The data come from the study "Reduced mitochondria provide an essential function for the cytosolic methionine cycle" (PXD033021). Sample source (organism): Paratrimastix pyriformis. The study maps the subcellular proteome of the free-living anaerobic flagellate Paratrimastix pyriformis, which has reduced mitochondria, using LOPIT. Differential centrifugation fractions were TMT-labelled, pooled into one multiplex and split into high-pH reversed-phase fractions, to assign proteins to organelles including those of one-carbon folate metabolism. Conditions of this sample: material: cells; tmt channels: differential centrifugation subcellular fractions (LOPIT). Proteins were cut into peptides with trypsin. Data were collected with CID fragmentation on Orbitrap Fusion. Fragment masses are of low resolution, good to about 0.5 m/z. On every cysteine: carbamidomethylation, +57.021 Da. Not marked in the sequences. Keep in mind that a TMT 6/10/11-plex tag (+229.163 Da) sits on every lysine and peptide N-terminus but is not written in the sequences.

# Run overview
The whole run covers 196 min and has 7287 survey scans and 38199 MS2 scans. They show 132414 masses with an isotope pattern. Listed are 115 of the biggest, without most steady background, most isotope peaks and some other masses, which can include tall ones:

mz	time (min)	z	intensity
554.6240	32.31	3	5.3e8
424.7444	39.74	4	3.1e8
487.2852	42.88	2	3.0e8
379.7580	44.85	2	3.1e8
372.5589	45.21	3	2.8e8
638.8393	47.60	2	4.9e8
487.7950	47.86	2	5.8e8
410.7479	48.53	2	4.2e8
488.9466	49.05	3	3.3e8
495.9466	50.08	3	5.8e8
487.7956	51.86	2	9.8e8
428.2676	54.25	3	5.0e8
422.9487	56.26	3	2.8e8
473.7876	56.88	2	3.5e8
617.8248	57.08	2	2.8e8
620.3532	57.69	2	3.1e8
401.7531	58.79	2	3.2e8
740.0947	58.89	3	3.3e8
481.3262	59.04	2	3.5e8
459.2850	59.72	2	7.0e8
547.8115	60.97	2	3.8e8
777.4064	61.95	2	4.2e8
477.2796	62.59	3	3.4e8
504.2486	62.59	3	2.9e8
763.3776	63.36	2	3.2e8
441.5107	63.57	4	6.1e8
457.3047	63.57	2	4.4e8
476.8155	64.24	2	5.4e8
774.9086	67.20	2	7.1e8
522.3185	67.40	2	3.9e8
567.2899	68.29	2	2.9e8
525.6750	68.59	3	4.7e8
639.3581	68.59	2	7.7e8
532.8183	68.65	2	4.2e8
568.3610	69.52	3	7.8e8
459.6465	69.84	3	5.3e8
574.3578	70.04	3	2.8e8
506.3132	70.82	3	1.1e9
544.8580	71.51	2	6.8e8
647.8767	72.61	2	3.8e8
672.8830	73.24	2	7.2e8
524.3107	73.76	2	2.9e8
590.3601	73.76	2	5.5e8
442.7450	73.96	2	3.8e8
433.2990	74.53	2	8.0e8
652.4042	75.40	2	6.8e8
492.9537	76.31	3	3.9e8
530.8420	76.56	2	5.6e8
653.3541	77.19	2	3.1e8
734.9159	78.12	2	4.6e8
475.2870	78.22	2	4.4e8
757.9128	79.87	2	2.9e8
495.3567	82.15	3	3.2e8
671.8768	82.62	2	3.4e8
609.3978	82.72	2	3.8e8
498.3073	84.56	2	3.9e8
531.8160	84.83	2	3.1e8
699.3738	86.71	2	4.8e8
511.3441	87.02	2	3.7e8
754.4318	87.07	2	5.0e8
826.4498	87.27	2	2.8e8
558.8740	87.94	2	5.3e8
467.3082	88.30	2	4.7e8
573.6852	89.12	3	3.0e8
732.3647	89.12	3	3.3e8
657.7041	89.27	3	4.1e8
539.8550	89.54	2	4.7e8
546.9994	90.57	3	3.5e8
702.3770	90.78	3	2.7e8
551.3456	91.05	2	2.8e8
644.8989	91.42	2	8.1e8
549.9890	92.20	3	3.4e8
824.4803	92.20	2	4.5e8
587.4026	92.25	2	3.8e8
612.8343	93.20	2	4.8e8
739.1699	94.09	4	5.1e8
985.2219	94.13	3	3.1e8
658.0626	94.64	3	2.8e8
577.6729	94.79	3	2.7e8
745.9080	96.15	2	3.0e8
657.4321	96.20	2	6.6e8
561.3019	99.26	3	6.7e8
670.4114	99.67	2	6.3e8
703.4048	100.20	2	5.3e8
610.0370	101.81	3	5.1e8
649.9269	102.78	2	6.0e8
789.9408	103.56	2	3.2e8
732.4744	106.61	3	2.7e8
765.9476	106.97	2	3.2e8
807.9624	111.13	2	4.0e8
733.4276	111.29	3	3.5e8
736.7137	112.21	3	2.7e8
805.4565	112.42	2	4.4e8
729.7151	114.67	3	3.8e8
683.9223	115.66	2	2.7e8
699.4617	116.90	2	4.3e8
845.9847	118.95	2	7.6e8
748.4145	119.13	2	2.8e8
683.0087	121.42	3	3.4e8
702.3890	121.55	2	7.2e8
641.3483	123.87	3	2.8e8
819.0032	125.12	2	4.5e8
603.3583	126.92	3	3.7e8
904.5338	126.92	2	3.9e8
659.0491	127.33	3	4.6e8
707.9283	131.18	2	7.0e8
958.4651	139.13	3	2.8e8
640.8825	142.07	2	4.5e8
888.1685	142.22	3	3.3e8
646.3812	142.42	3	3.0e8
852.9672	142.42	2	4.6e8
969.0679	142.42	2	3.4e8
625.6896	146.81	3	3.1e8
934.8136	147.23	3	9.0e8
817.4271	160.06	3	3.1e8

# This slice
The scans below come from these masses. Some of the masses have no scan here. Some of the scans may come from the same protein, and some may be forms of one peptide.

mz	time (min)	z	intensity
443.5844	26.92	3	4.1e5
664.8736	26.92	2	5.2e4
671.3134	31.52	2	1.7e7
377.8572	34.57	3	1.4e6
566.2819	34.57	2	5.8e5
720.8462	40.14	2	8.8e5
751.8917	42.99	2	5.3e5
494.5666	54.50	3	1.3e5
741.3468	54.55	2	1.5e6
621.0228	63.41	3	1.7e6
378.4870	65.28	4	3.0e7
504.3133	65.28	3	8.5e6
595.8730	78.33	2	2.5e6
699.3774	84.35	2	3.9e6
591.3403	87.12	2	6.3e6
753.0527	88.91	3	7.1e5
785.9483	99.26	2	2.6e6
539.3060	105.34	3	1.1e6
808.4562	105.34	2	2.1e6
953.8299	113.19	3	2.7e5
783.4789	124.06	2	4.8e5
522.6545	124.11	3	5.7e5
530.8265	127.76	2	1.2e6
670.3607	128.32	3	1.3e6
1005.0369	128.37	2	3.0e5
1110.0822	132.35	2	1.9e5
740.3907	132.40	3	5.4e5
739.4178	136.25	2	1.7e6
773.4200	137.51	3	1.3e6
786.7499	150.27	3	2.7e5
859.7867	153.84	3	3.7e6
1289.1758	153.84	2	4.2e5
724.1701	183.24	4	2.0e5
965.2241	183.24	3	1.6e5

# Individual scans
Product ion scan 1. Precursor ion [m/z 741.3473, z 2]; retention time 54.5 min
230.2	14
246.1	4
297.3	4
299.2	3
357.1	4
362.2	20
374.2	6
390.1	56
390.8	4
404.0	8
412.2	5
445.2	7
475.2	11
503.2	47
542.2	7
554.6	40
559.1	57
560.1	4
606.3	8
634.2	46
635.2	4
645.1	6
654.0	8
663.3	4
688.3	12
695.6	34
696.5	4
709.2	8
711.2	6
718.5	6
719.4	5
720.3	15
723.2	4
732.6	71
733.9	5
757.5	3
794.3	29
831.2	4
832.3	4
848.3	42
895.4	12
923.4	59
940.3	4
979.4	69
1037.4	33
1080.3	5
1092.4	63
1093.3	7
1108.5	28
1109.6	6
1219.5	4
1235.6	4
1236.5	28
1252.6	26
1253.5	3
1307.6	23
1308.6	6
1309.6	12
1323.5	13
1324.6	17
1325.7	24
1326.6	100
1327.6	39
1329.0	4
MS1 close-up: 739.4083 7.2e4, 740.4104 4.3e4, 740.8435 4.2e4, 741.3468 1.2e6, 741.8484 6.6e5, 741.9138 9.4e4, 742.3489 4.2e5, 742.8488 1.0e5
Proposed sequence: CLMCENAQAR [99%]
Ions assigned: y2 at 246.1, y3 at 374.2, y4 at 445.2, y5 at 559.1, y6 at 688.3, y7 at 848.3, y8 at 979.4, y9 at 1092.4, b1 at 390.1, b2 at 503.2, b3 at 634.2, b4 at 794.3, b5 at 923.4, b6 at 1037.4, b7 at 1108.5, b8 at 1236.5, b9 at 1307.6, y3-NH3 at 357.1, y5-NH3 at 542.2, y7-NH3 at 831.2, b8-NH3 at 1219.5, a1 at 362.2, a2 at 475.2, a3 at 606.3, a5 at 895.4, precursor-H2O^2 at 732.6, y5 iso1 at 560.1, b3 iso1 at 635.2, y9 iso1 at 1093.3, b7 iso1 at 1109.6, b9 iso1 at 1308.6

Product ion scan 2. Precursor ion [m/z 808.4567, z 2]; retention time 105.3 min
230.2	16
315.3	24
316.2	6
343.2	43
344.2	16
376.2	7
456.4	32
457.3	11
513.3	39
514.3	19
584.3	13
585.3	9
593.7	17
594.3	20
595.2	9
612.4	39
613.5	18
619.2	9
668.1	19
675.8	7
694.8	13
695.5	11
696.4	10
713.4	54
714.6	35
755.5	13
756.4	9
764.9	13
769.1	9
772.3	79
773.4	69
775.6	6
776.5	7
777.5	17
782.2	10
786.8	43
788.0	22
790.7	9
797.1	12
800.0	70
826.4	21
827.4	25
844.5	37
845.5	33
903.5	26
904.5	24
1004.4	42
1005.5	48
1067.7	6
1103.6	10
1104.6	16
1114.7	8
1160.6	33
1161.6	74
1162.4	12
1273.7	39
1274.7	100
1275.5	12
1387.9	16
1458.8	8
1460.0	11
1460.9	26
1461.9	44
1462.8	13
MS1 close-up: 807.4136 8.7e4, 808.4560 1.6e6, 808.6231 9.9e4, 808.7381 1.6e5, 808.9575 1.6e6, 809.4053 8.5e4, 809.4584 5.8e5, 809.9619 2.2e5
Proposed sequence: ILGVTMPGPGTTSR [99%]
Ions assigned: y8 at 772.3, y9 at 903.5, y10 at 1004.4, y11 at 1103.6, y12 at 1160.6, y13 at 1273.7, b1 at 343.2, b2 at 456.4, b3 at 513.3, b4 at 612.4, b5 at 713.4, b6 at 844.5, b4-H2O at 594.3, b5-H2O at 695.5, b6-H2O at 826.4, a1 at 315.3, a9 at 1067.7, b2 iso1 at 457.3, b4-H2O iso1 at 595.2, b4 iso1 at 613.5

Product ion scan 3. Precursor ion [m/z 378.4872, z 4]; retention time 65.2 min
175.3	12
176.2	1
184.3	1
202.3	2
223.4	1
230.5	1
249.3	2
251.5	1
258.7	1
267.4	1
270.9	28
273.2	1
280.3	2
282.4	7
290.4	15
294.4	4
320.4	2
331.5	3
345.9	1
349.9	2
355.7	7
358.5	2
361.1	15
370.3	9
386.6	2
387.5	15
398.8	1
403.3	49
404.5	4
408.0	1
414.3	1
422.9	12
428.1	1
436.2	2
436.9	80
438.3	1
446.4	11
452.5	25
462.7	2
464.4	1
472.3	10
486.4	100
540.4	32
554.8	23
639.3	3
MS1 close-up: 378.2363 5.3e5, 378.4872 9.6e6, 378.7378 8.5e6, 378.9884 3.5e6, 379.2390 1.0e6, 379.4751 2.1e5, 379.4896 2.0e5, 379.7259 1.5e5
Proposed sequence: KWVVHIDR [99%]
Ions assigned: y1 at 175.3, y2 at 290.4, y3 at 403.3, y4 at 540.4, y4^2 at 270.9, y5 at 639.3, y5^2 at 320.4, b1^2 at 294.4, b2^2 at 387.5, b3^2 at 436.9, b4^2 at 486.4, b5^2 at 554.8, b7^3 at 446.4, y6-H2O^2 at 361.1, y3 iso1 at 404.5

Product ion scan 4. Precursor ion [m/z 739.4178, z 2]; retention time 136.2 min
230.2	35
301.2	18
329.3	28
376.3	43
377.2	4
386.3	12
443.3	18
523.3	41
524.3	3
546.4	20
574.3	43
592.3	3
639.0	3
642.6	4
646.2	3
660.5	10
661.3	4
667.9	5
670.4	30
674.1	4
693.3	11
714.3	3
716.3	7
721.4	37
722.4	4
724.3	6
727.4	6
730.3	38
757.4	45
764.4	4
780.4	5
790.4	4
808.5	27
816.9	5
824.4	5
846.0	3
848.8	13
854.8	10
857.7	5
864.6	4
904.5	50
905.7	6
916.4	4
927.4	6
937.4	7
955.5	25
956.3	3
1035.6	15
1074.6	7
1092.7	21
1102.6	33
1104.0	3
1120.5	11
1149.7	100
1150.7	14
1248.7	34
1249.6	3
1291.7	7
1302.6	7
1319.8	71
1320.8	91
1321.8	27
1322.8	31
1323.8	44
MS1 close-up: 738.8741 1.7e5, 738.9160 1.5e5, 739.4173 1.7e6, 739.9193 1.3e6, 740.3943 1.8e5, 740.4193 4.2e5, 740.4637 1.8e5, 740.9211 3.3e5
Proposed sequence: VGGMFSFFK [99%]
Ions assigned: y1 at 376.3, y2 at 523.3, y3 at 670.4, y4 at 757.4, y5 at 904.5, y6 at 1035.6, y7 at 1092.7, y8 at 1149.7, b1 at 329.3, b2 at 386.3, b3 at 443.3, b4 at 574.3, b5 at 721.4, b6 at 808.5, b7 at 955.5, b8 at 1102.6, b6-H2O at 790.4, b7-H2O at 937.4, a1 at 301.2, a5 at 693.3, a6 at 780.4, a7 at 927.4, precursor-H2O^2 at 730.3, y1 iso1 at 377.2, y2 iso1 at 524.3, b5 iso1 at 722.4, y5 iso1 at 905.7, b7 iso1 at 956.3, y8 iso1 at 1150.7

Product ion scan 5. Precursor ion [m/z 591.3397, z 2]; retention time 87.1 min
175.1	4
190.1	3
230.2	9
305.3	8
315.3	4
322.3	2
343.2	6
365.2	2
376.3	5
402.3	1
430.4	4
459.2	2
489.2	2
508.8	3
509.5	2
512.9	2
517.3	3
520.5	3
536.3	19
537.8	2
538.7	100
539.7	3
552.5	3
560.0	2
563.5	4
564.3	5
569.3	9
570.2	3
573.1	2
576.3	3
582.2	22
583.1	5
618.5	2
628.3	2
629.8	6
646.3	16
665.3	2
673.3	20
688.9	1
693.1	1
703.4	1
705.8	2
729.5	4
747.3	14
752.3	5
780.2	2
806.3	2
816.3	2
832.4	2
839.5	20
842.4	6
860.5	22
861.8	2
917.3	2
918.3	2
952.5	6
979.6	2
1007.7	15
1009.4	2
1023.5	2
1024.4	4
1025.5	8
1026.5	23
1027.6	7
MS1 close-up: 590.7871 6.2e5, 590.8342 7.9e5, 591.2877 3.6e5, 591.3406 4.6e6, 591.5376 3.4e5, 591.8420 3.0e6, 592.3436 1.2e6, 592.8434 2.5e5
Proposed sequence: LSSETIFR [99%]
Ions assigned: y1 at 175.1, y4 at 536.3, y6 at 752.3, y7 at 839.5, b1 at 343.2, b2 at 430.4, b3 at 517.3, b4 at 646.3, b5 at 747.3, b6 at 860.5, b7 at 1007.7, y2-NH3 at 305.3, b5-H2O at 729.5, b6-H2O at 842.4, a1 at 315.3, a3 at 489.2, precursor-H2O^2 at 582.2

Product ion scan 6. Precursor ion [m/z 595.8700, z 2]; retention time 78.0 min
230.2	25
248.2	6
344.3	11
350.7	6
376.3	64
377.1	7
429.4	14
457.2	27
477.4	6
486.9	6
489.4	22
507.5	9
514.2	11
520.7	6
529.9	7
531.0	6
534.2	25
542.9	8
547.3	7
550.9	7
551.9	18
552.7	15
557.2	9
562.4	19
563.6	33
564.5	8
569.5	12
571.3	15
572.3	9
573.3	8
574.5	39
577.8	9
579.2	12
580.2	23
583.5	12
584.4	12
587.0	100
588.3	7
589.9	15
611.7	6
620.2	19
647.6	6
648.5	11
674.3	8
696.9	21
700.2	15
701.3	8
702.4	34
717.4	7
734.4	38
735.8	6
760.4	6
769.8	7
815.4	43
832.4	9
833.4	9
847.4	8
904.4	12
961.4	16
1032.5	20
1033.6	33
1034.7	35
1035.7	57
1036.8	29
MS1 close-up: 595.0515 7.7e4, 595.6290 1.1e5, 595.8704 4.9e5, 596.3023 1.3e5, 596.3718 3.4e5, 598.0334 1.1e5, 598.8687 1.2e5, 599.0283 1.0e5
Proposed sequence: GGINMIK [99%]
Ions assigned: y1 at 376.3, y2 at 489.4, y4 at 734.4, y5 at 847.4, y6 at 904.4, b2 at 344.3, b3 at 457.2, b4 at 571.3, b5 at 702.4, b6 at 815.4, y4-NH3 at 717.4, a3 at 429.4, a5 at 674.3, precursor-H2O^2 at 587.0, y1 iso1 at 377.1

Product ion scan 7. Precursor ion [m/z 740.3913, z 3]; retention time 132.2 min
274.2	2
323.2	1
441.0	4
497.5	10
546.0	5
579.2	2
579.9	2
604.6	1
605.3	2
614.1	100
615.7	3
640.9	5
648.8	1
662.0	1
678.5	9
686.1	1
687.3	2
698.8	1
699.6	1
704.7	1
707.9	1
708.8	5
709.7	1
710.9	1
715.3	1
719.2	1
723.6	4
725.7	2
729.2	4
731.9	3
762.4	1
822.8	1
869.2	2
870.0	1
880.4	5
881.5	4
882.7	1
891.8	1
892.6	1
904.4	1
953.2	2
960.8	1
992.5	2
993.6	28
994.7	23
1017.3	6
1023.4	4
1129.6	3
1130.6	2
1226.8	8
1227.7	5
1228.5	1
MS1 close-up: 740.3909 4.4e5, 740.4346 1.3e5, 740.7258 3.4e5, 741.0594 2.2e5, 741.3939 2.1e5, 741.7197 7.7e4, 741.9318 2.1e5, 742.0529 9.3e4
Proposed sequence: FTTPFGLPPQGSLEEDVR [90%]
Ions assigned: y10 at 1129.6, y11 at 1226.8, y11^2 at 614.1, b6 at 880.4, b7 at 993.6, b7^2 at 497.5, y10 iso1 at 1130.6, y11 iso1 at 1227.7

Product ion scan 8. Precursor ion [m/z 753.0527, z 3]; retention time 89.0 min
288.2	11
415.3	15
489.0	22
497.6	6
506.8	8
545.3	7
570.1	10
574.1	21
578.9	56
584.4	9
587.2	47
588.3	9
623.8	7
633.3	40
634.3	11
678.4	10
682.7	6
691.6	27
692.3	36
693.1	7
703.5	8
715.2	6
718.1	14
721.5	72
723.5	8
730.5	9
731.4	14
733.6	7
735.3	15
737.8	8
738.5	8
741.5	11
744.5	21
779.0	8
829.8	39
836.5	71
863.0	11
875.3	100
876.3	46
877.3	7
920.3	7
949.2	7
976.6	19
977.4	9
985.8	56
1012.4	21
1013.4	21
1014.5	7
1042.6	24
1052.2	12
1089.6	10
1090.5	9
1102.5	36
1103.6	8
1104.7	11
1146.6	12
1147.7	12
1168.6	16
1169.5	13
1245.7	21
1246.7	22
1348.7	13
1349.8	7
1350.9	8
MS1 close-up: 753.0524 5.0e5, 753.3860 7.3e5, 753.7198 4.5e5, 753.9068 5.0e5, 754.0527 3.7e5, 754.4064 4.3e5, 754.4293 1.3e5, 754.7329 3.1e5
Proposed sequence: MSGQPVFIGVHPSNCELR [99%]
Ions assigned: y2 at 288.2, y7 at 875.3, y8 at 1012.4, y8^2 at 506.8, y10 at 1168.6, y12^2 at 715.2, y17^2 at 949.2, b5 at 730.5, b7 at 976.6, b7^2 at 489.0, b8 at 1089.6, b8^2 at 545.3, b9 at 1146.6, b9^2 at 574.1, b10 at 1245.7, b11^2 at 692.3, b16^2 at 985.8, b12-H2O^2 at 731.4, b4 or y17^3 at 633.3, y7 iso1 at 876.3, b7 iso1 at 977.4, b8 iso1 at 1090.5, y10 iso1 at 1169.5

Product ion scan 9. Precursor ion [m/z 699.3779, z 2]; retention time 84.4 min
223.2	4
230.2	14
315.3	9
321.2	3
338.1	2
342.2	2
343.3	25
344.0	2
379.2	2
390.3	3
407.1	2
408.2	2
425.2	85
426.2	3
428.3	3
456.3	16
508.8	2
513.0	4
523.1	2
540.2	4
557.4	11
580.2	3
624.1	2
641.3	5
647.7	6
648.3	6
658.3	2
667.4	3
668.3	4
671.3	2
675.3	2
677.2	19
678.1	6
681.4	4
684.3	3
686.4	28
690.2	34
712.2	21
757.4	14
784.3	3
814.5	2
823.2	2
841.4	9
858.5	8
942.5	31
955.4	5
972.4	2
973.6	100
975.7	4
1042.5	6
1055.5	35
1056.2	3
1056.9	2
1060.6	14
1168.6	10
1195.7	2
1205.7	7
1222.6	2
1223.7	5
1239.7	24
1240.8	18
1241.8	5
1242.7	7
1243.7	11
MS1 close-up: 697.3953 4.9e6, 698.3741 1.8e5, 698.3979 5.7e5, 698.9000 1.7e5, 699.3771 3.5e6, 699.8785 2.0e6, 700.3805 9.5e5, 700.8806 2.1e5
Proposed sequence: LLTEATDSYR [99%]
Ions assigned: y2 at 338.1, y3 at 425.2, y4 at 540.2, y5 at 641.3, y6 at 712.2, y7 at 841.4, y8 at 942.5, y9 at 1055.5, b1 at 343.3, b2 at 456.3, b3 at 557.4, b4 at 686.4, b5 at 757.4, b6 at 858.5, b7 at 973.6, b8 at 1060.6, b9 at 1223.7, y4-NH3 at 523.1, b4-H2O at 668.3, b7-H2O at 955.4, b8-H2O at 1042.5, b9-H2O at 1205.7, a1 at 315.3, a2 at 428.3, a9 at 1195.7, precursor-H2O^2 at 690.2, y3 iso1 at 426.2

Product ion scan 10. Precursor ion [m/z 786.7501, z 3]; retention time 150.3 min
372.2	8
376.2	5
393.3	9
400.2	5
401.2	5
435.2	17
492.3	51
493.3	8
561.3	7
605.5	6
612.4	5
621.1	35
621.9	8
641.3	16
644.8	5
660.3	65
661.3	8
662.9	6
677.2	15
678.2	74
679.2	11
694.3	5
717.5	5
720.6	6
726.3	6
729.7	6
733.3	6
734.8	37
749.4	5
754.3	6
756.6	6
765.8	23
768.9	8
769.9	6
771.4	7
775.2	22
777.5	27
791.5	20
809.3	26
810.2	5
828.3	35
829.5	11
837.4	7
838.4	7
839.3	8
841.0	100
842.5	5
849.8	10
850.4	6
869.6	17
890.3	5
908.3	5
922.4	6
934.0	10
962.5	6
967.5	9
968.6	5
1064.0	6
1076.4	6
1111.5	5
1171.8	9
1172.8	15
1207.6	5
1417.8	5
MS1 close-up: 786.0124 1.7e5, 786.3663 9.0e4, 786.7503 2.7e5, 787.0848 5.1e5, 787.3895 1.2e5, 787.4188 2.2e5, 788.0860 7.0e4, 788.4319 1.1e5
Proposed sequence: YPAVPAPWELDLVGEGPYR [99%]
Ions assigned: y3 at 435.2, y4 at 492.3, y6 at 678.2, y7 at 777.5, y8 at 890.3, y12^2 at 717.5, y13^2 at 765.8, y15^2 at 849.8, b1 at 393.3, b3 at 561.3, b4 at 660.3, b6 at 828.3, b8 at 1111.5, b10^2 at 677.2, b11^2 at 734.8, b12^2 at 791.5, b13^2 at 841.0, b14^2 at 869.6, b15^2 at 934.0, b16^2 at 962.5, b9^2 or y5 at 621.1, y4 iso1 at 493.3, b4 iso1 at 661.3, y6 iso1 at 679.2, b6 iso1 at 829.5

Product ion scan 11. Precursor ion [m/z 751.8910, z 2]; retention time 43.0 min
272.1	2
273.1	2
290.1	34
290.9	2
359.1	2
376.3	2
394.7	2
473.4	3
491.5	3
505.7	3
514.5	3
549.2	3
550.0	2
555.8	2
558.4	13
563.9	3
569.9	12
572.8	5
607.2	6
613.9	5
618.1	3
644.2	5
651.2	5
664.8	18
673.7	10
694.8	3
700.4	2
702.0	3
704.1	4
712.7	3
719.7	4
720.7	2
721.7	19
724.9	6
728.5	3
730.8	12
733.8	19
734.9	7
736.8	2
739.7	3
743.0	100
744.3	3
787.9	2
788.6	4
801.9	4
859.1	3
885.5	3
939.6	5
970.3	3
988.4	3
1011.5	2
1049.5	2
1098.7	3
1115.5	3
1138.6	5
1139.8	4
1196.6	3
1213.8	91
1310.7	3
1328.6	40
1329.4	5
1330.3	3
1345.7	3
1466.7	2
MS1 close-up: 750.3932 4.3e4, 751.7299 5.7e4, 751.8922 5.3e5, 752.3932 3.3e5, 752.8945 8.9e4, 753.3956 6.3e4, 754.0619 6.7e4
Proposed sequence: ERELQAAADDR [99%]
Ions assigned: y2 at 290.1, y6 at 618.1, y9 at 988.4, y10^2 at 572.8, b1 at 359.1, b3 at 644.2, b5 at 885.5, b8 at 1098.7, b9 at 1213.8, b10 at 1328.6, b10^2 at 664.8, y2-H2O at 272.1, y9-H2O at 970.3, b6-NH3 at 939.6, b9-NH3 at 1196.6, b10-H2O at 1310.7, precursor-H2O^2 at 743.0, b10 iso1 at 1329.4

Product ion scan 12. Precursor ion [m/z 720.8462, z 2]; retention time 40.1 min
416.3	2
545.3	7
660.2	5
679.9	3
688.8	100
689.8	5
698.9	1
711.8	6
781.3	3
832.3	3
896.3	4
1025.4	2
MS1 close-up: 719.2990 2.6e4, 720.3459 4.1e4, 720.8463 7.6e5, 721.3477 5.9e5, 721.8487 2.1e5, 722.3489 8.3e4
Proposed sequence: STM[+15.9949]TDDEIQR [90%]
Ions assigned: y3 at 416.3, y4 at 545.3, y5 at 660.2, b5 at 781.3, b6 at 896.3, b7 at 1025.4, precursor-H2O^2 at 711.8

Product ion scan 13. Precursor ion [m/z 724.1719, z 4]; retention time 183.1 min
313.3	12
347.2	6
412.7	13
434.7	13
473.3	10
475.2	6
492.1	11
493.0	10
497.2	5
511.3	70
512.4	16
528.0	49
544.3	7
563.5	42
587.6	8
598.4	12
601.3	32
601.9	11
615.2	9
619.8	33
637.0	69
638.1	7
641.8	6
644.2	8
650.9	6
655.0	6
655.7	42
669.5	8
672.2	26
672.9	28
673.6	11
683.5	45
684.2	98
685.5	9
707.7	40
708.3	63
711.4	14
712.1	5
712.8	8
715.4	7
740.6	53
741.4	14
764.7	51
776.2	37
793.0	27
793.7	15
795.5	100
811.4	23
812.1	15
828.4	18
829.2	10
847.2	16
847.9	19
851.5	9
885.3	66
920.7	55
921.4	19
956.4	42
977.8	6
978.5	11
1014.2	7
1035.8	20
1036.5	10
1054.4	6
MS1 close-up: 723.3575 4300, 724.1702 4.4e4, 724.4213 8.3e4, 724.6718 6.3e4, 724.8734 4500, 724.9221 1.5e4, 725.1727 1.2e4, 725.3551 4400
Proposed sequence: APVTLLDDFAAAIGALAADKPAPAR [99%]
Ions assigned: y5 at 511.3, y6^2 at 434.7, y9^2 at 563.5, y10^2 at 619.8, y12^2 at 684.2, y13^2 at 740.6, y14^2 at 776.2, y15^2 at 811.4, y16^2 at 847.2, y18^2 at 978.5, y19^2 at 1035.8, b3 at 497.2, b4 at 598.4, b5 at 711.4, b12^2 at 708.3, b13^2 at 764.7, b14^2 at 793.0, b15^2 at 828.4, b16^2 at 885.3, b18^2 at 956.4, y6-NH3 at 851.5, y8^2 or b8^2 at 528.0, y17^2 or b17^2 at 920.7, b8-H2O or y8-H2O at 1036.5, y5 iso1 at 512.4

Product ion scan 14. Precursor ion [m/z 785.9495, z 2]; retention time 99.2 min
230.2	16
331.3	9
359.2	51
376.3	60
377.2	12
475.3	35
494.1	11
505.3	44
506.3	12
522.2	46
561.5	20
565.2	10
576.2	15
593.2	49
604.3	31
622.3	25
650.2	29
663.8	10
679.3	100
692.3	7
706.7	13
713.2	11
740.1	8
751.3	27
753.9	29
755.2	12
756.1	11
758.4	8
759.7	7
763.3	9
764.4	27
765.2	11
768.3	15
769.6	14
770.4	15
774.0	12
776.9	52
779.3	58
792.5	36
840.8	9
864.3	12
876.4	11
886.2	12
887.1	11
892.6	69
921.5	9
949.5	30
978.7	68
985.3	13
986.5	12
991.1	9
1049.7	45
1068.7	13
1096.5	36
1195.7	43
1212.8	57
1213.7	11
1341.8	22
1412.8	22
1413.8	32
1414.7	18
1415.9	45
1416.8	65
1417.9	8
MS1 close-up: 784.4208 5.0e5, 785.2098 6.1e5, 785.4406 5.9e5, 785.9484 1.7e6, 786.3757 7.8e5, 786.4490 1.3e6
Proposed sequence: EYAGEIGFVK [99%]
Ions assigned: y1 at 376.3, y2 at 475.3, y4 at 679.3, y5 at 792.5, y6 at 921.5, y7 at 978.7, y8 at 1049.7, y9 at 1212.8, b1 at 359.2, b2 at 522.2, b3 at 593.2, b4 at 650.2, b5 at 779.3, b6 at 892.6, b7 at 949.5, b8 at 1096.5, b9 at 1195.7, y3-H2O at 604.3, a1 at 331.3, a2 at 494.1, a3 at 565.2, y3 or a4 at 622.3, precursor-H2O^2 at 776.9, y1 iso1 at 377.2, y9 iso1 at 1213.7

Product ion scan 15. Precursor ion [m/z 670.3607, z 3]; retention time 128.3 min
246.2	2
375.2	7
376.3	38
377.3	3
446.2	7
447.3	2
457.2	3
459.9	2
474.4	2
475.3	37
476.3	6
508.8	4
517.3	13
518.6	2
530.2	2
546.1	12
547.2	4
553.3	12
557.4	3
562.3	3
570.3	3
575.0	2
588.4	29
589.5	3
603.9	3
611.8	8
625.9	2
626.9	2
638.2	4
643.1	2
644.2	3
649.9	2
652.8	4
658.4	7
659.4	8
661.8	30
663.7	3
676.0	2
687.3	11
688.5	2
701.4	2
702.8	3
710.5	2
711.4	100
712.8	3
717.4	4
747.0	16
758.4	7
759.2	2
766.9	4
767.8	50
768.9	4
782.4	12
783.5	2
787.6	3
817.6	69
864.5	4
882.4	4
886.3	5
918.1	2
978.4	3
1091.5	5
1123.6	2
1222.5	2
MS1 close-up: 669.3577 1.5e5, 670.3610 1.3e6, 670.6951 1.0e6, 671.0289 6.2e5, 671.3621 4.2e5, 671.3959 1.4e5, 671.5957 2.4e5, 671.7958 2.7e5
Proposed sequence: MQDNEMLMQALVK [99%]
Ions assigned: y1 at 376.3, y2 at 475.3, y3 at 588.4, y4 at 659.4, y5 at 787.6, b6 at 978.4, b7 at 1091.5, b7^2 at 546.1, b8 at 1222.5, b8^2 at 611.8, b10^2 at 711.4, b11^2 at 767.8, b12^2 at 817.6, y1 iso1 at 377.3, y2 iso1 at 476.3, y3 iso1 at 589.5

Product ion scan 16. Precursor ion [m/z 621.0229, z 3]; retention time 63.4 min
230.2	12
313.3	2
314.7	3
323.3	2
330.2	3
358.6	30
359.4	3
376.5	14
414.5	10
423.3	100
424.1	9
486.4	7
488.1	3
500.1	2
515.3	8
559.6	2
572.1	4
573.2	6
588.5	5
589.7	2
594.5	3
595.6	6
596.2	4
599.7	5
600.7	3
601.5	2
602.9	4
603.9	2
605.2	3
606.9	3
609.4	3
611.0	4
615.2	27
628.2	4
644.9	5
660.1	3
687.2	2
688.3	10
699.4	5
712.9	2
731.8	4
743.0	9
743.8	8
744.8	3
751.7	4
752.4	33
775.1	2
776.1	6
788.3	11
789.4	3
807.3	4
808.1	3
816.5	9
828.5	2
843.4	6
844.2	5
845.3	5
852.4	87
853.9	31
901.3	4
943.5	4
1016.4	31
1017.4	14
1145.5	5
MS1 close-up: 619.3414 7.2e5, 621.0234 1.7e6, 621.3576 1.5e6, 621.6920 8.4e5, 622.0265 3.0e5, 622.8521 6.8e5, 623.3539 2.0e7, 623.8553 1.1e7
Proposed sequence: QQSSQIDEALRK [99%]
Ions assigned: y1 at 376.5, y5 at 845.3, y5^2 at 423.3, y9^2 at 644.9, y10^2 at 688.3, y11^2 at 752.4, b2 at 486.4, b5 at 788.3, b7 at 1016.4, b8 at 1145.5, y2-NH3 at 515.3, y4-NH3 at 699.4, a1 at 330.2, y7^3 or y4^2 at 358.6, precursor-H2O^3 at 615.2, b5 iso1 at 789.4, b7 iso1 at 1017.4

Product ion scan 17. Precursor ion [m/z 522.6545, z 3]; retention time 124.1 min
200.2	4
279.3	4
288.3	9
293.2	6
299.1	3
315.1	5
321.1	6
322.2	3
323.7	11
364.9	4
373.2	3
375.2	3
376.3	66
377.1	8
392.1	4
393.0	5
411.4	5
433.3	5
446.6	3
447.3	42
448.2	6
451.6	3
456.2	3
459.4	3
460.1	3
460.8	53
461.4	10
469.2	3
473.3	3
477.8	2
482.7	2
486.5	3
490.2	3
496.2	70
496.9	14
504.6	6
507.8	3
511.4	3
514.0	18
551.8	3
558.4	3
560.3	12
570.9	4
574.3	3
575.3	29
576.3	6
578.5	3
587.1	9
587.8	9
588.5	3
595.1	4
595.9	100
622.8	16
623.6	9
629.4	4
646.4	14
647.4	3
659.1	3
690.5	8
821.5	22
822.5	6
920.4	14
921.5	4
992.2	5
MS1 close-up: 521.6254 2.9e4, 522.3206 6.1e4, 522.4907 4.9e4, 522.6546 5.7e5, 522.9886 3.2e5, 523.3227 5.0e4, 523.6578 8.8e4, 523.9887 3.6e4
Proposed sequence: LLYAMVAQAK [99%]
Ions assigned: y1 at 376.3, y2 at 447.3, y3 at 575.3, y3^2 at 288.3, y4 at 646.4, y4^2 at 323.7, y5^2 at 373.2, b4 at 690.5, b5 at 821.5, b5^2 at 411.4, b6^2 at 460.8, b7^2 at 496.2, b8^2 at 560.3, b9^2 at 595.9, y3-NH3 at 558.4, y4-NH3 at 629.4, b9-H2O^2 at 587.1, y1 iso1 at 377.1, y2 iso1 at 448.2, y3 iso1 at 576.3, y4 iso1 at 647.4, b5 iso1 at 822.5

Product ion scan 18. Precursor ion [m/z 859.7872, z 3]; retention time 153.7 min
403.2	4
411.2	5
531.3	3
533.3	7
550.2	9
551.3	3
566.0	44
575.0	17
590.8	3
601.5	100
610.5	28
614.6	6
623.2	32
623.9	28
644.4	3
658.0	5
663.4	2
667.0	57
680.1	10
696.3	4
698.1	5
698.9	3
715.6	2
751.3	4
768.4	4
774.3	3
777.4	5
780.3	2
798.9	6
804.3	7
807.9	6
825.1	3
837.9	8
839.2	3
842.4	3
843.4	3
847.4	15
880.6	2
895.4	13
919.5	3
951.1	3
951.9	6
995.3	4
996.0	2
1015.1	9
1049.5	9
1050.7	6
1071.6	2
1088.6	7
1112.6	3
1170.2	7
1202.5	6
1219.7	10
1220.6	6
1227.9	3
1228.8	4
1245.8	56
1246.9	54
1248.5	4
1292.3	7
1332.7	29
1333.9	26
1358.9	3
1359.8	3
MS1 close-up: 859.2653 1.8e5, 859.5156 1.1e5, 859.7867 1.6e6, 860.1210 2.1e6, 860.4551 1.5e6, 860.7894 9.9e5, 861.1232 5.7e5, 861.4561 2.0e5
Proposed sequence: SVDLCDQTAIPVGTDLLFEVR [99%]
Ions assigned: y3 at 403.2, y4 at 550.2, y5 at 663.4, y9 at 1049.5, y10^2 at 575.0, y11 at 1245.8, y11^2 at 623.2, y12 at 1358.9, y12^2 at 680.1, b3 at 531.3, b4 at 644.4, b5 at 804.3, b6 at 919.5, b9 at 1219.7, b9^2 at 610.5, b10 at 1332.7, b10^2 at 667.0, y4-NH3 at 533.3, y4 iso1 at 551.3, y9 iso1 at 1050.7, b9 iso1 at 1220.6, y11 iso1 at 1246.9, b10 iso1 at 1333.9, y12 iso1 at 1359.8

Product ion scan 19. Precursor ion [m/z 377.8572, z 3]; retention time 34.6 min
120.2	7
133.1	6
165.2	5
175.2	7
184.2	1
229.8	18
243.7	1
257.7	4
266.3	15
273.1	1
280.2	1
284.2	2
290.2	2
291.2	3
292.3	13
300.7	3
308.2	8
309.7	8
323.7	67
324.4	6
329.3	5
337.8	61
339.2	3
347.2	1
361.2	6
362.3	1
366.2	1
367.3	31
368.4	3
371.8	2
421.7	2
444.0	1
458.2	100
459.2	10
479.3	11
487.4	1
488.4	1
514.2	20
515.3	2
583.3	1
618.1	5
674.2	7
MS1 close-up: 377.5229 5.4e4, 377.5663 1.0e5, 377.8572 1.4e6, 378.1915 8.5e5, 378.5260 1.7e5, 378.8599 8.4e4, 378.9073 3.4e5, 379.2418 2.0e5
Proposed sequence: HFCPADR [99%]
Ions assigned: y1 at 175.2, y3 at 361.2, y4 at 458.2, y4^2 at 229.8, y5 at 618.1, y5^2 at 309.7, b1 at 367.3, b2 at 514.2, b2^2 at 257.7, b3 at 674.2, b3^2 at 337.8, b6^2 at 479.3, a1 at 339.2, F immonium at 120.2, y3 iso1 at 362.3, b1 iso1 at 368.4, y4 iso1 at 459.2, b2 iso1 at 515.3

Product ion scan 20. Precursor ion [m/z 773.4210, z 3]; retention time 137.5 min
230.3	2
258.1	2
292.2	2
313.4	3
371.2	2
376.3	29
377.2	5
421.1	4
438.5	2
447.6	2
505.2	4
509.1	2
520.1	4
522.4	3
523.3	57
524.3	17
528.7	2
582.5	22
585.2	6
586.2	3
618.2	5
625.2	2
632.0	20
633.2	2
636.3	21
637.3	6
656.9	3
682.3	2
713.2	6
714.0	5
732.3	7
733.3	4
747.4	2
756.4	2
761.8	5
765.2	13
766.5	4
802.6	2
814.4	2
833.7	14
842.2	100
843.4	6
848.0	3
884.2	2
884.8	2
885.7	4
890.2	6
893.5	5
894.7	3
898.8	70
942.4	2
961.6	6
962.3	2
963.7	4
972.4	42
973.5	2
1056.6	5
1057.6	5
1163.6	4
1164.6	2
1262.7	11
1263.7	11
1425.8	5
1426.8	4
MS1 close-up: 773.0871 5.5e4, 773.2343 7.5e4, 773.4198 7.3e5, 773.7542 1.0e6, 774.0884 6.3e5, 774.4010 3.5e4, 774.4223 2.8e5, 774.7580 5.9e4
Proposed sequence: NQIFTSNEVYQELFK [99%]
Ions assigned: y1 at 376.3, y2 at 523.3, y3 at 636.3, y4 at 765.2, y5 at 893.5, y6 at 1056.6, y6^2 at 528.7, b3 at 585.2, b4 at 732.3, b8 at 1163.6, b8^2 at 582.5, b9 at 1262.7, b9^2 at 632.0, b10 at 1425.8, b12^2 at 842.2, b13^2 at 898.8, b14^2 at 972.4, y4-H2O at 747.4, b5 or b12-NH3^2 at 833.7, y1 iso1 at 377.2, y2 iso1 at 524.3, b3 iso1 at 586.2, y3 iso1 at 637.3, y5 iso1 at 894.7, b8 iso1 at 1164.6, b9 iso1 at 1263.7, b10 iso1 at 1426.8

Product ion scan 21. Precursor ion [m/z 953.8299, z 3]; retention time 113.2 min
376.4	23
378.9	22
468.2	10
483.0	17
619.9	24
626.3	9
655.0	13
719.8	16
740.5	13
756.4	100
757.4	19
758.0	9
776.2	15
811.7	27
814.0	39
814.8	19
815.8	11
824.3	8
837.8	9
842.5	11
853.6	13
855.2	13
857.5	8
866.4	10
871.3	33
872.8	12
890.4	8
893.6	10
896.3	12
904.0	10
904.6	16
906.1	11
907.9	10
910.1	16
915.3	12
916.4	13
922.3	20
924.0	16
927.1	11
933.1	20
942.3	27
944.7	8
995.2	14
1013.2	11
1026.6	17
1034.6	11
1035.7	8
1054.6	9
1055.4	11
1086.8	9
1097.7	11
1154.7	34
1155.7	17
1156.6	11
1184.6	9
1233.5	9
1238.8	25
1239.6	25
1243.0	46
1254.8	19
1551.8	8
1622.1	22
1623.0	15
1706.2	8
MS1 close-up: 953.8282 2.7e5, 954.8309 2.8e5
Proposed sequence: GPIELESAGAPLADAPGAAADPPTTANR [90%]
Ions assigned: y7 at 756.4, y7^2 at 378.9, y8 at 871.3, y9 at 942.3, y13^2 at 619.9, y18^2 at 853.6, b4 at 626.3, b8 at 1026.6, b10 at 1154.7, b14^2 at 776.2, b15^2 at 811.7, b18^2 at 924.0, b20^2 at 995.2, y13 or y26^2 at 1238.8, y7 iso1 at 757.4, b10 iso1 at 1155.7

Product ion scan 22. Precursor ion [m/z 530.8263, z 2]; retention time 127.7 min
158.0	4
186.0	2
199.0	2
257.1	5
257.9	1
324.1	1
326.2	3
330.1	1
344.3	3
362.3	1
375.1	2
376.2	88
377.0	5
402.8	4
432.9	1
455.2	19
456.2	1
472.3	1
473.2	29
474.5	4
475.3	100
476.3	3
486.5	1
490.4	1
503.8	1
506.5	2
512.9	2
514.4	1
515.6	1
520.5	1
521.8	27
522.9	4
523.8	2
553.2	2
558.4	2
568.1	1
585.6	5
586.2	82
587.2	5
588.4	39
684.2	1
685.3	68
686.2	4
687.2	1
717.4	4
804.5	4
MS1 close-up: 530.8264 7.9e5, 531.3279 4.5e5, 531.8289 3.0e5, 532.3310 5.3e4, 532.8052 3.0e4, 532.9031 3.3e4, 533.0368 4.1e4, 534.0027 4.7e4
Proposed sequence: unassigned

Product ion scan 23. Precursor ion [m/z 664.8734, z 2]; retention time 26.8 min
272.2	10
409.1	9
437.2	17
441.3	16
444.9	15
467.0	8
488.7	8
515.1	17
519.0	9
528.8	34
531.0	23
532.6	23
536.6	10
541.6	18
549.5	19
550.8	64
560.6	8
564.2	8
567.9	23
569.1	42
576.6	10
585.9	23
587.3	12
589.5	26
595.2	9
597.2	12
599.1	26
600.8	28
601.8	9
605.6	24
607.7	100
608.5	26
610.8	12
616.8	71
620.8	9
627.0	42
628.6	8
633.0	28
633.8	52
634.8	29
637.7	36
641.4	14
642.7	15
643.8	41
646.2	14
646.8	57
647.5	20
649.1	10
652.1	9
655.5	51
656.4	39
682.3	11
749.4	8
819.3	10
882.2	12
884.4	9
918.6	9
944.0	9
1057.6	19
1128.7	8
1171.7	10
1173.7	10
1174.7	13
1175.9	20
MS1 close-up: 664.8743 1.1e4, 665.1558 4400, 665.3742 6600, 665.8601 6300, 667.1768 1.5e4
Proposed sequence: PNQLHTHPR [95%]
Ions assigned: y2 at 272.2, y3 at 409.1, y5 at 647.5, y7^2 at 444.9, b2 at 441.3, b3 at 569.1, b4 at 682.3, b5 at 819.3, b7 at 1057.6, precursor-H2O^2 at 655.5

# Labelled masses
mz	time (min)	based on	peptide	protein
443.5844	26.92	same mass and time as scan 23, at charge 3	PNQLHTHPR	Importin subunit alpha-2 (A0ABQ8UQL1)
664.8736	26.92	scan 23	PNQLHTHPR	Importin subunit alpha-2 (A0ABQ8UQL1)
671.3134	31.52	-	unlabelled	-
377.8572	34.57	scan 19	HFCPADR	NAD(+) synthase (glutamine-hydrolyzing) (A0ABQ8UGK2)
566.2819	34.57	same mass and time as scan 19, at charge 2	HFCPADR	NAD(+) synthase (glutamine-hydrolyzing) (A0ABQ8UGK2)
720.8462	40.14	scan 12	STM[+15.9949]TDDEIQR	Serine/threonine protein kinase (A0ABQ8UIB9)
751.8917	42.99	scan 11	ERELQAAADDR	Serine/threonine protein kinase (A0ABQ8UIB9)
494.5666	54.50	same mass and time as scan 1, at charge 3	CLMCENAQAR	NAD(+) synthase (glutamine-hydrolyzing) (A0ABQ8UGK2)
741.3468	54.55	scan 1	CLMCENAQAR	NAD(+) synthase (glutamine-hydrolyzing) (A0ABQ8UGK2)
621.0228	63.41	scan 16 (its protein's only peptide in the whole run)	QQSSQIDEALRK	Guanine nucleotide-binding protein alpha-1 subunit (A0ABQ8URP4) (rests on one peptide)
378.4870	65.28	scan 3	KWVVHIDR	60S ribosomal protein L26 (A0ABQ8UN77)
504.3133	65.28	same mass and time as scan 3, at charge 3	KWVVHIDR	60S ribosomal protein L26 (A0ABQ8UN77)
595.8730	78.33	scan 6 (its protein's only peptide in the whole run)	GGINMIK	CHAT domain-containing protein (A0ABQ8U5C8) (rests on one peptide)
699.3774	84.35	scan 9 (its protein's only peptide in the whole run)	LLTEATDSYR	Sey1/RHD3-like three-helix bundle domain-containing protein (A0ABQ8UDY4) (rests on one peptide)
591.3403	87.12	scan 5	LSSETIFR	NAD(+) synthase (glutamine-hydrolyzing) (A0ABQ8UGK2)
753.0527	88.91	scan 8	MSGQPVFIGVHPSNCELR	60S ribosomal protein L26 (A0ABQ8UN77)
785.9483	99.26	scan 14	EYAGEIGFVK	Importin subunit alpha-2 (A0ABQ8UQL1)
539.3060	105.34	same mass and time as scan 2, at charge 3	ILGVTMPGPGTTSR	NAD(+) synthase (glutamine-hydrolyzing) (A0ABQ8UGK2)
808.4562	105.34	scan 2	ILGVTMPGPGTTSR	NAD(+) synthase (glutamine-hydrolyzing) (A0ABQ8UGK2)
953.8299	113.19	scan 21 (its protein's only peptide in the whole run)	GPIELESAGAPLADAPGAAADPPTTANR	arginyltransferase (A0ABQ8URZ1) (rests on one peptide)
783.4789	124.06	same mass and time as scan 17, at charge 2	LLYAMVAQAK	Vesicle-fusing ATPase (A0ABQ8UGM4)
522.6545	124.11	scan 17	LLYAMVAQAK	Vesicle-fusing ATPase (A0ABQ8UGM4)
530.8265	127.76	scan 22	unlabelled	-
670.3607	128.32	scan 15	MQDNEMLMQALVK	Signal recognition particle receptor subunit alpha (A0ABQ8UU29)
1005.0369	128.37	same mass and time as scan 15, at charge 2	MQDNEMLMQALVK	Signal recognition particle receptor subunit alpha (A0ABQ8UU29)
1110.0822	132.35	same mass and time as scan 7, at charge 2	FTTPFGLPPQGSLEEDVR	Uncharacterized protein (A0ABQ8UHC3)
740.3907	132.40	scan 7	FTTPFGLPPQGSLEEDVR	Uncharacterized protein (A0ABQ8UHC3)
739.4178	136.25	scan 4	VGGMFSFFK	Signal recognition particle receptor subunit alpha (A0ABQ8UU29)
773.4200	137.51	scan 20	NQIFTSNEVYQELFK	Vesicle-fusing ATPase (A0ABQ8UGM4)
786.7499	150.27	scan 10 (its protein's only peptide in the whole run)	YPAVPAPWELDLVGEGPYR	Uncharacterized protein (A0ABQ8UAM8) (rests on one peptide)
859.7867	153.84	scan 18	SVDLCDQTAIPVGTDLLFEVR	NAD(+) synthase (glutamine-hydrolyzing) (A0ABQ8UGK2)
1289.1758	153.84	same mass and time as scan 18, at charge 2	SVDLCDQTAIPVGTDLLFEVR	NAD(+) synthase (glutamine-hydrolyzing) (A0ABQ8UGK2)
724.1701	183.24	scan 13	APVTLLDDFAAAIGALAADKPAPAR	Uncharacterized protein (A0ABQ8UHC3)
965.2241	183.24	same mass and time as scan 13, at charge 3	APVTLLDDFAAAIGALAADKPAPAR	Uncharacterized protein (A0ABQ8UHC3)

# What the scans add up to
- Scans 1, 2, 5, 18 and 19: 5 peptides of NAD(+) synthase (glutamine-hydrolyzing) (PAPYR_5940, A0ABQ8UGK2). These scans cover residues 164-170, 175-203, 425-438 and 485-494 of its 805 residues.
- Scans 3 and 8: 2 peptides of 60S ribosomal protein L26 (PAPYR_5288, A0ABQ8UN77). These scans cover residues 78-85 and 91-108 of its 147 residues.
- Scans 4 and 15: 2 peptides of Signal recognition particle receptor subunit alpha (PAPYR_1532, A0ABQ8UU29). These scans cover residues 373-381 and 626-638 of its 734 residues.
- Scans 7 and 13: 2 peptides of Uncharacterized protein (PAPYR_6161, A0ABQ8UHC3). These scans cover residues 35-59 and 142-159 of its 162 residues.
- Scans 11 and 12: 2 peptides of Serine/threonine protein kinase (PAPYR_6468, A0ABQ8UIB9). These scans cover residues 206-215 and 252-262 of its 512 residues.
- Scans 14 and 23: 2 peptides of Importin subunit alpha-2 (PAPYR_2964, A0ABQ8UQL1). These scans cover residues 2-10 and 43-52 of its 534 residues.
- Scans 17 and 20: 2 peptides of Vesicle-fusing ATPase (PAPYR_7015, A0ABQ8UGM4). These scans cover residues 19-33 and 801-810 of its 845 residues.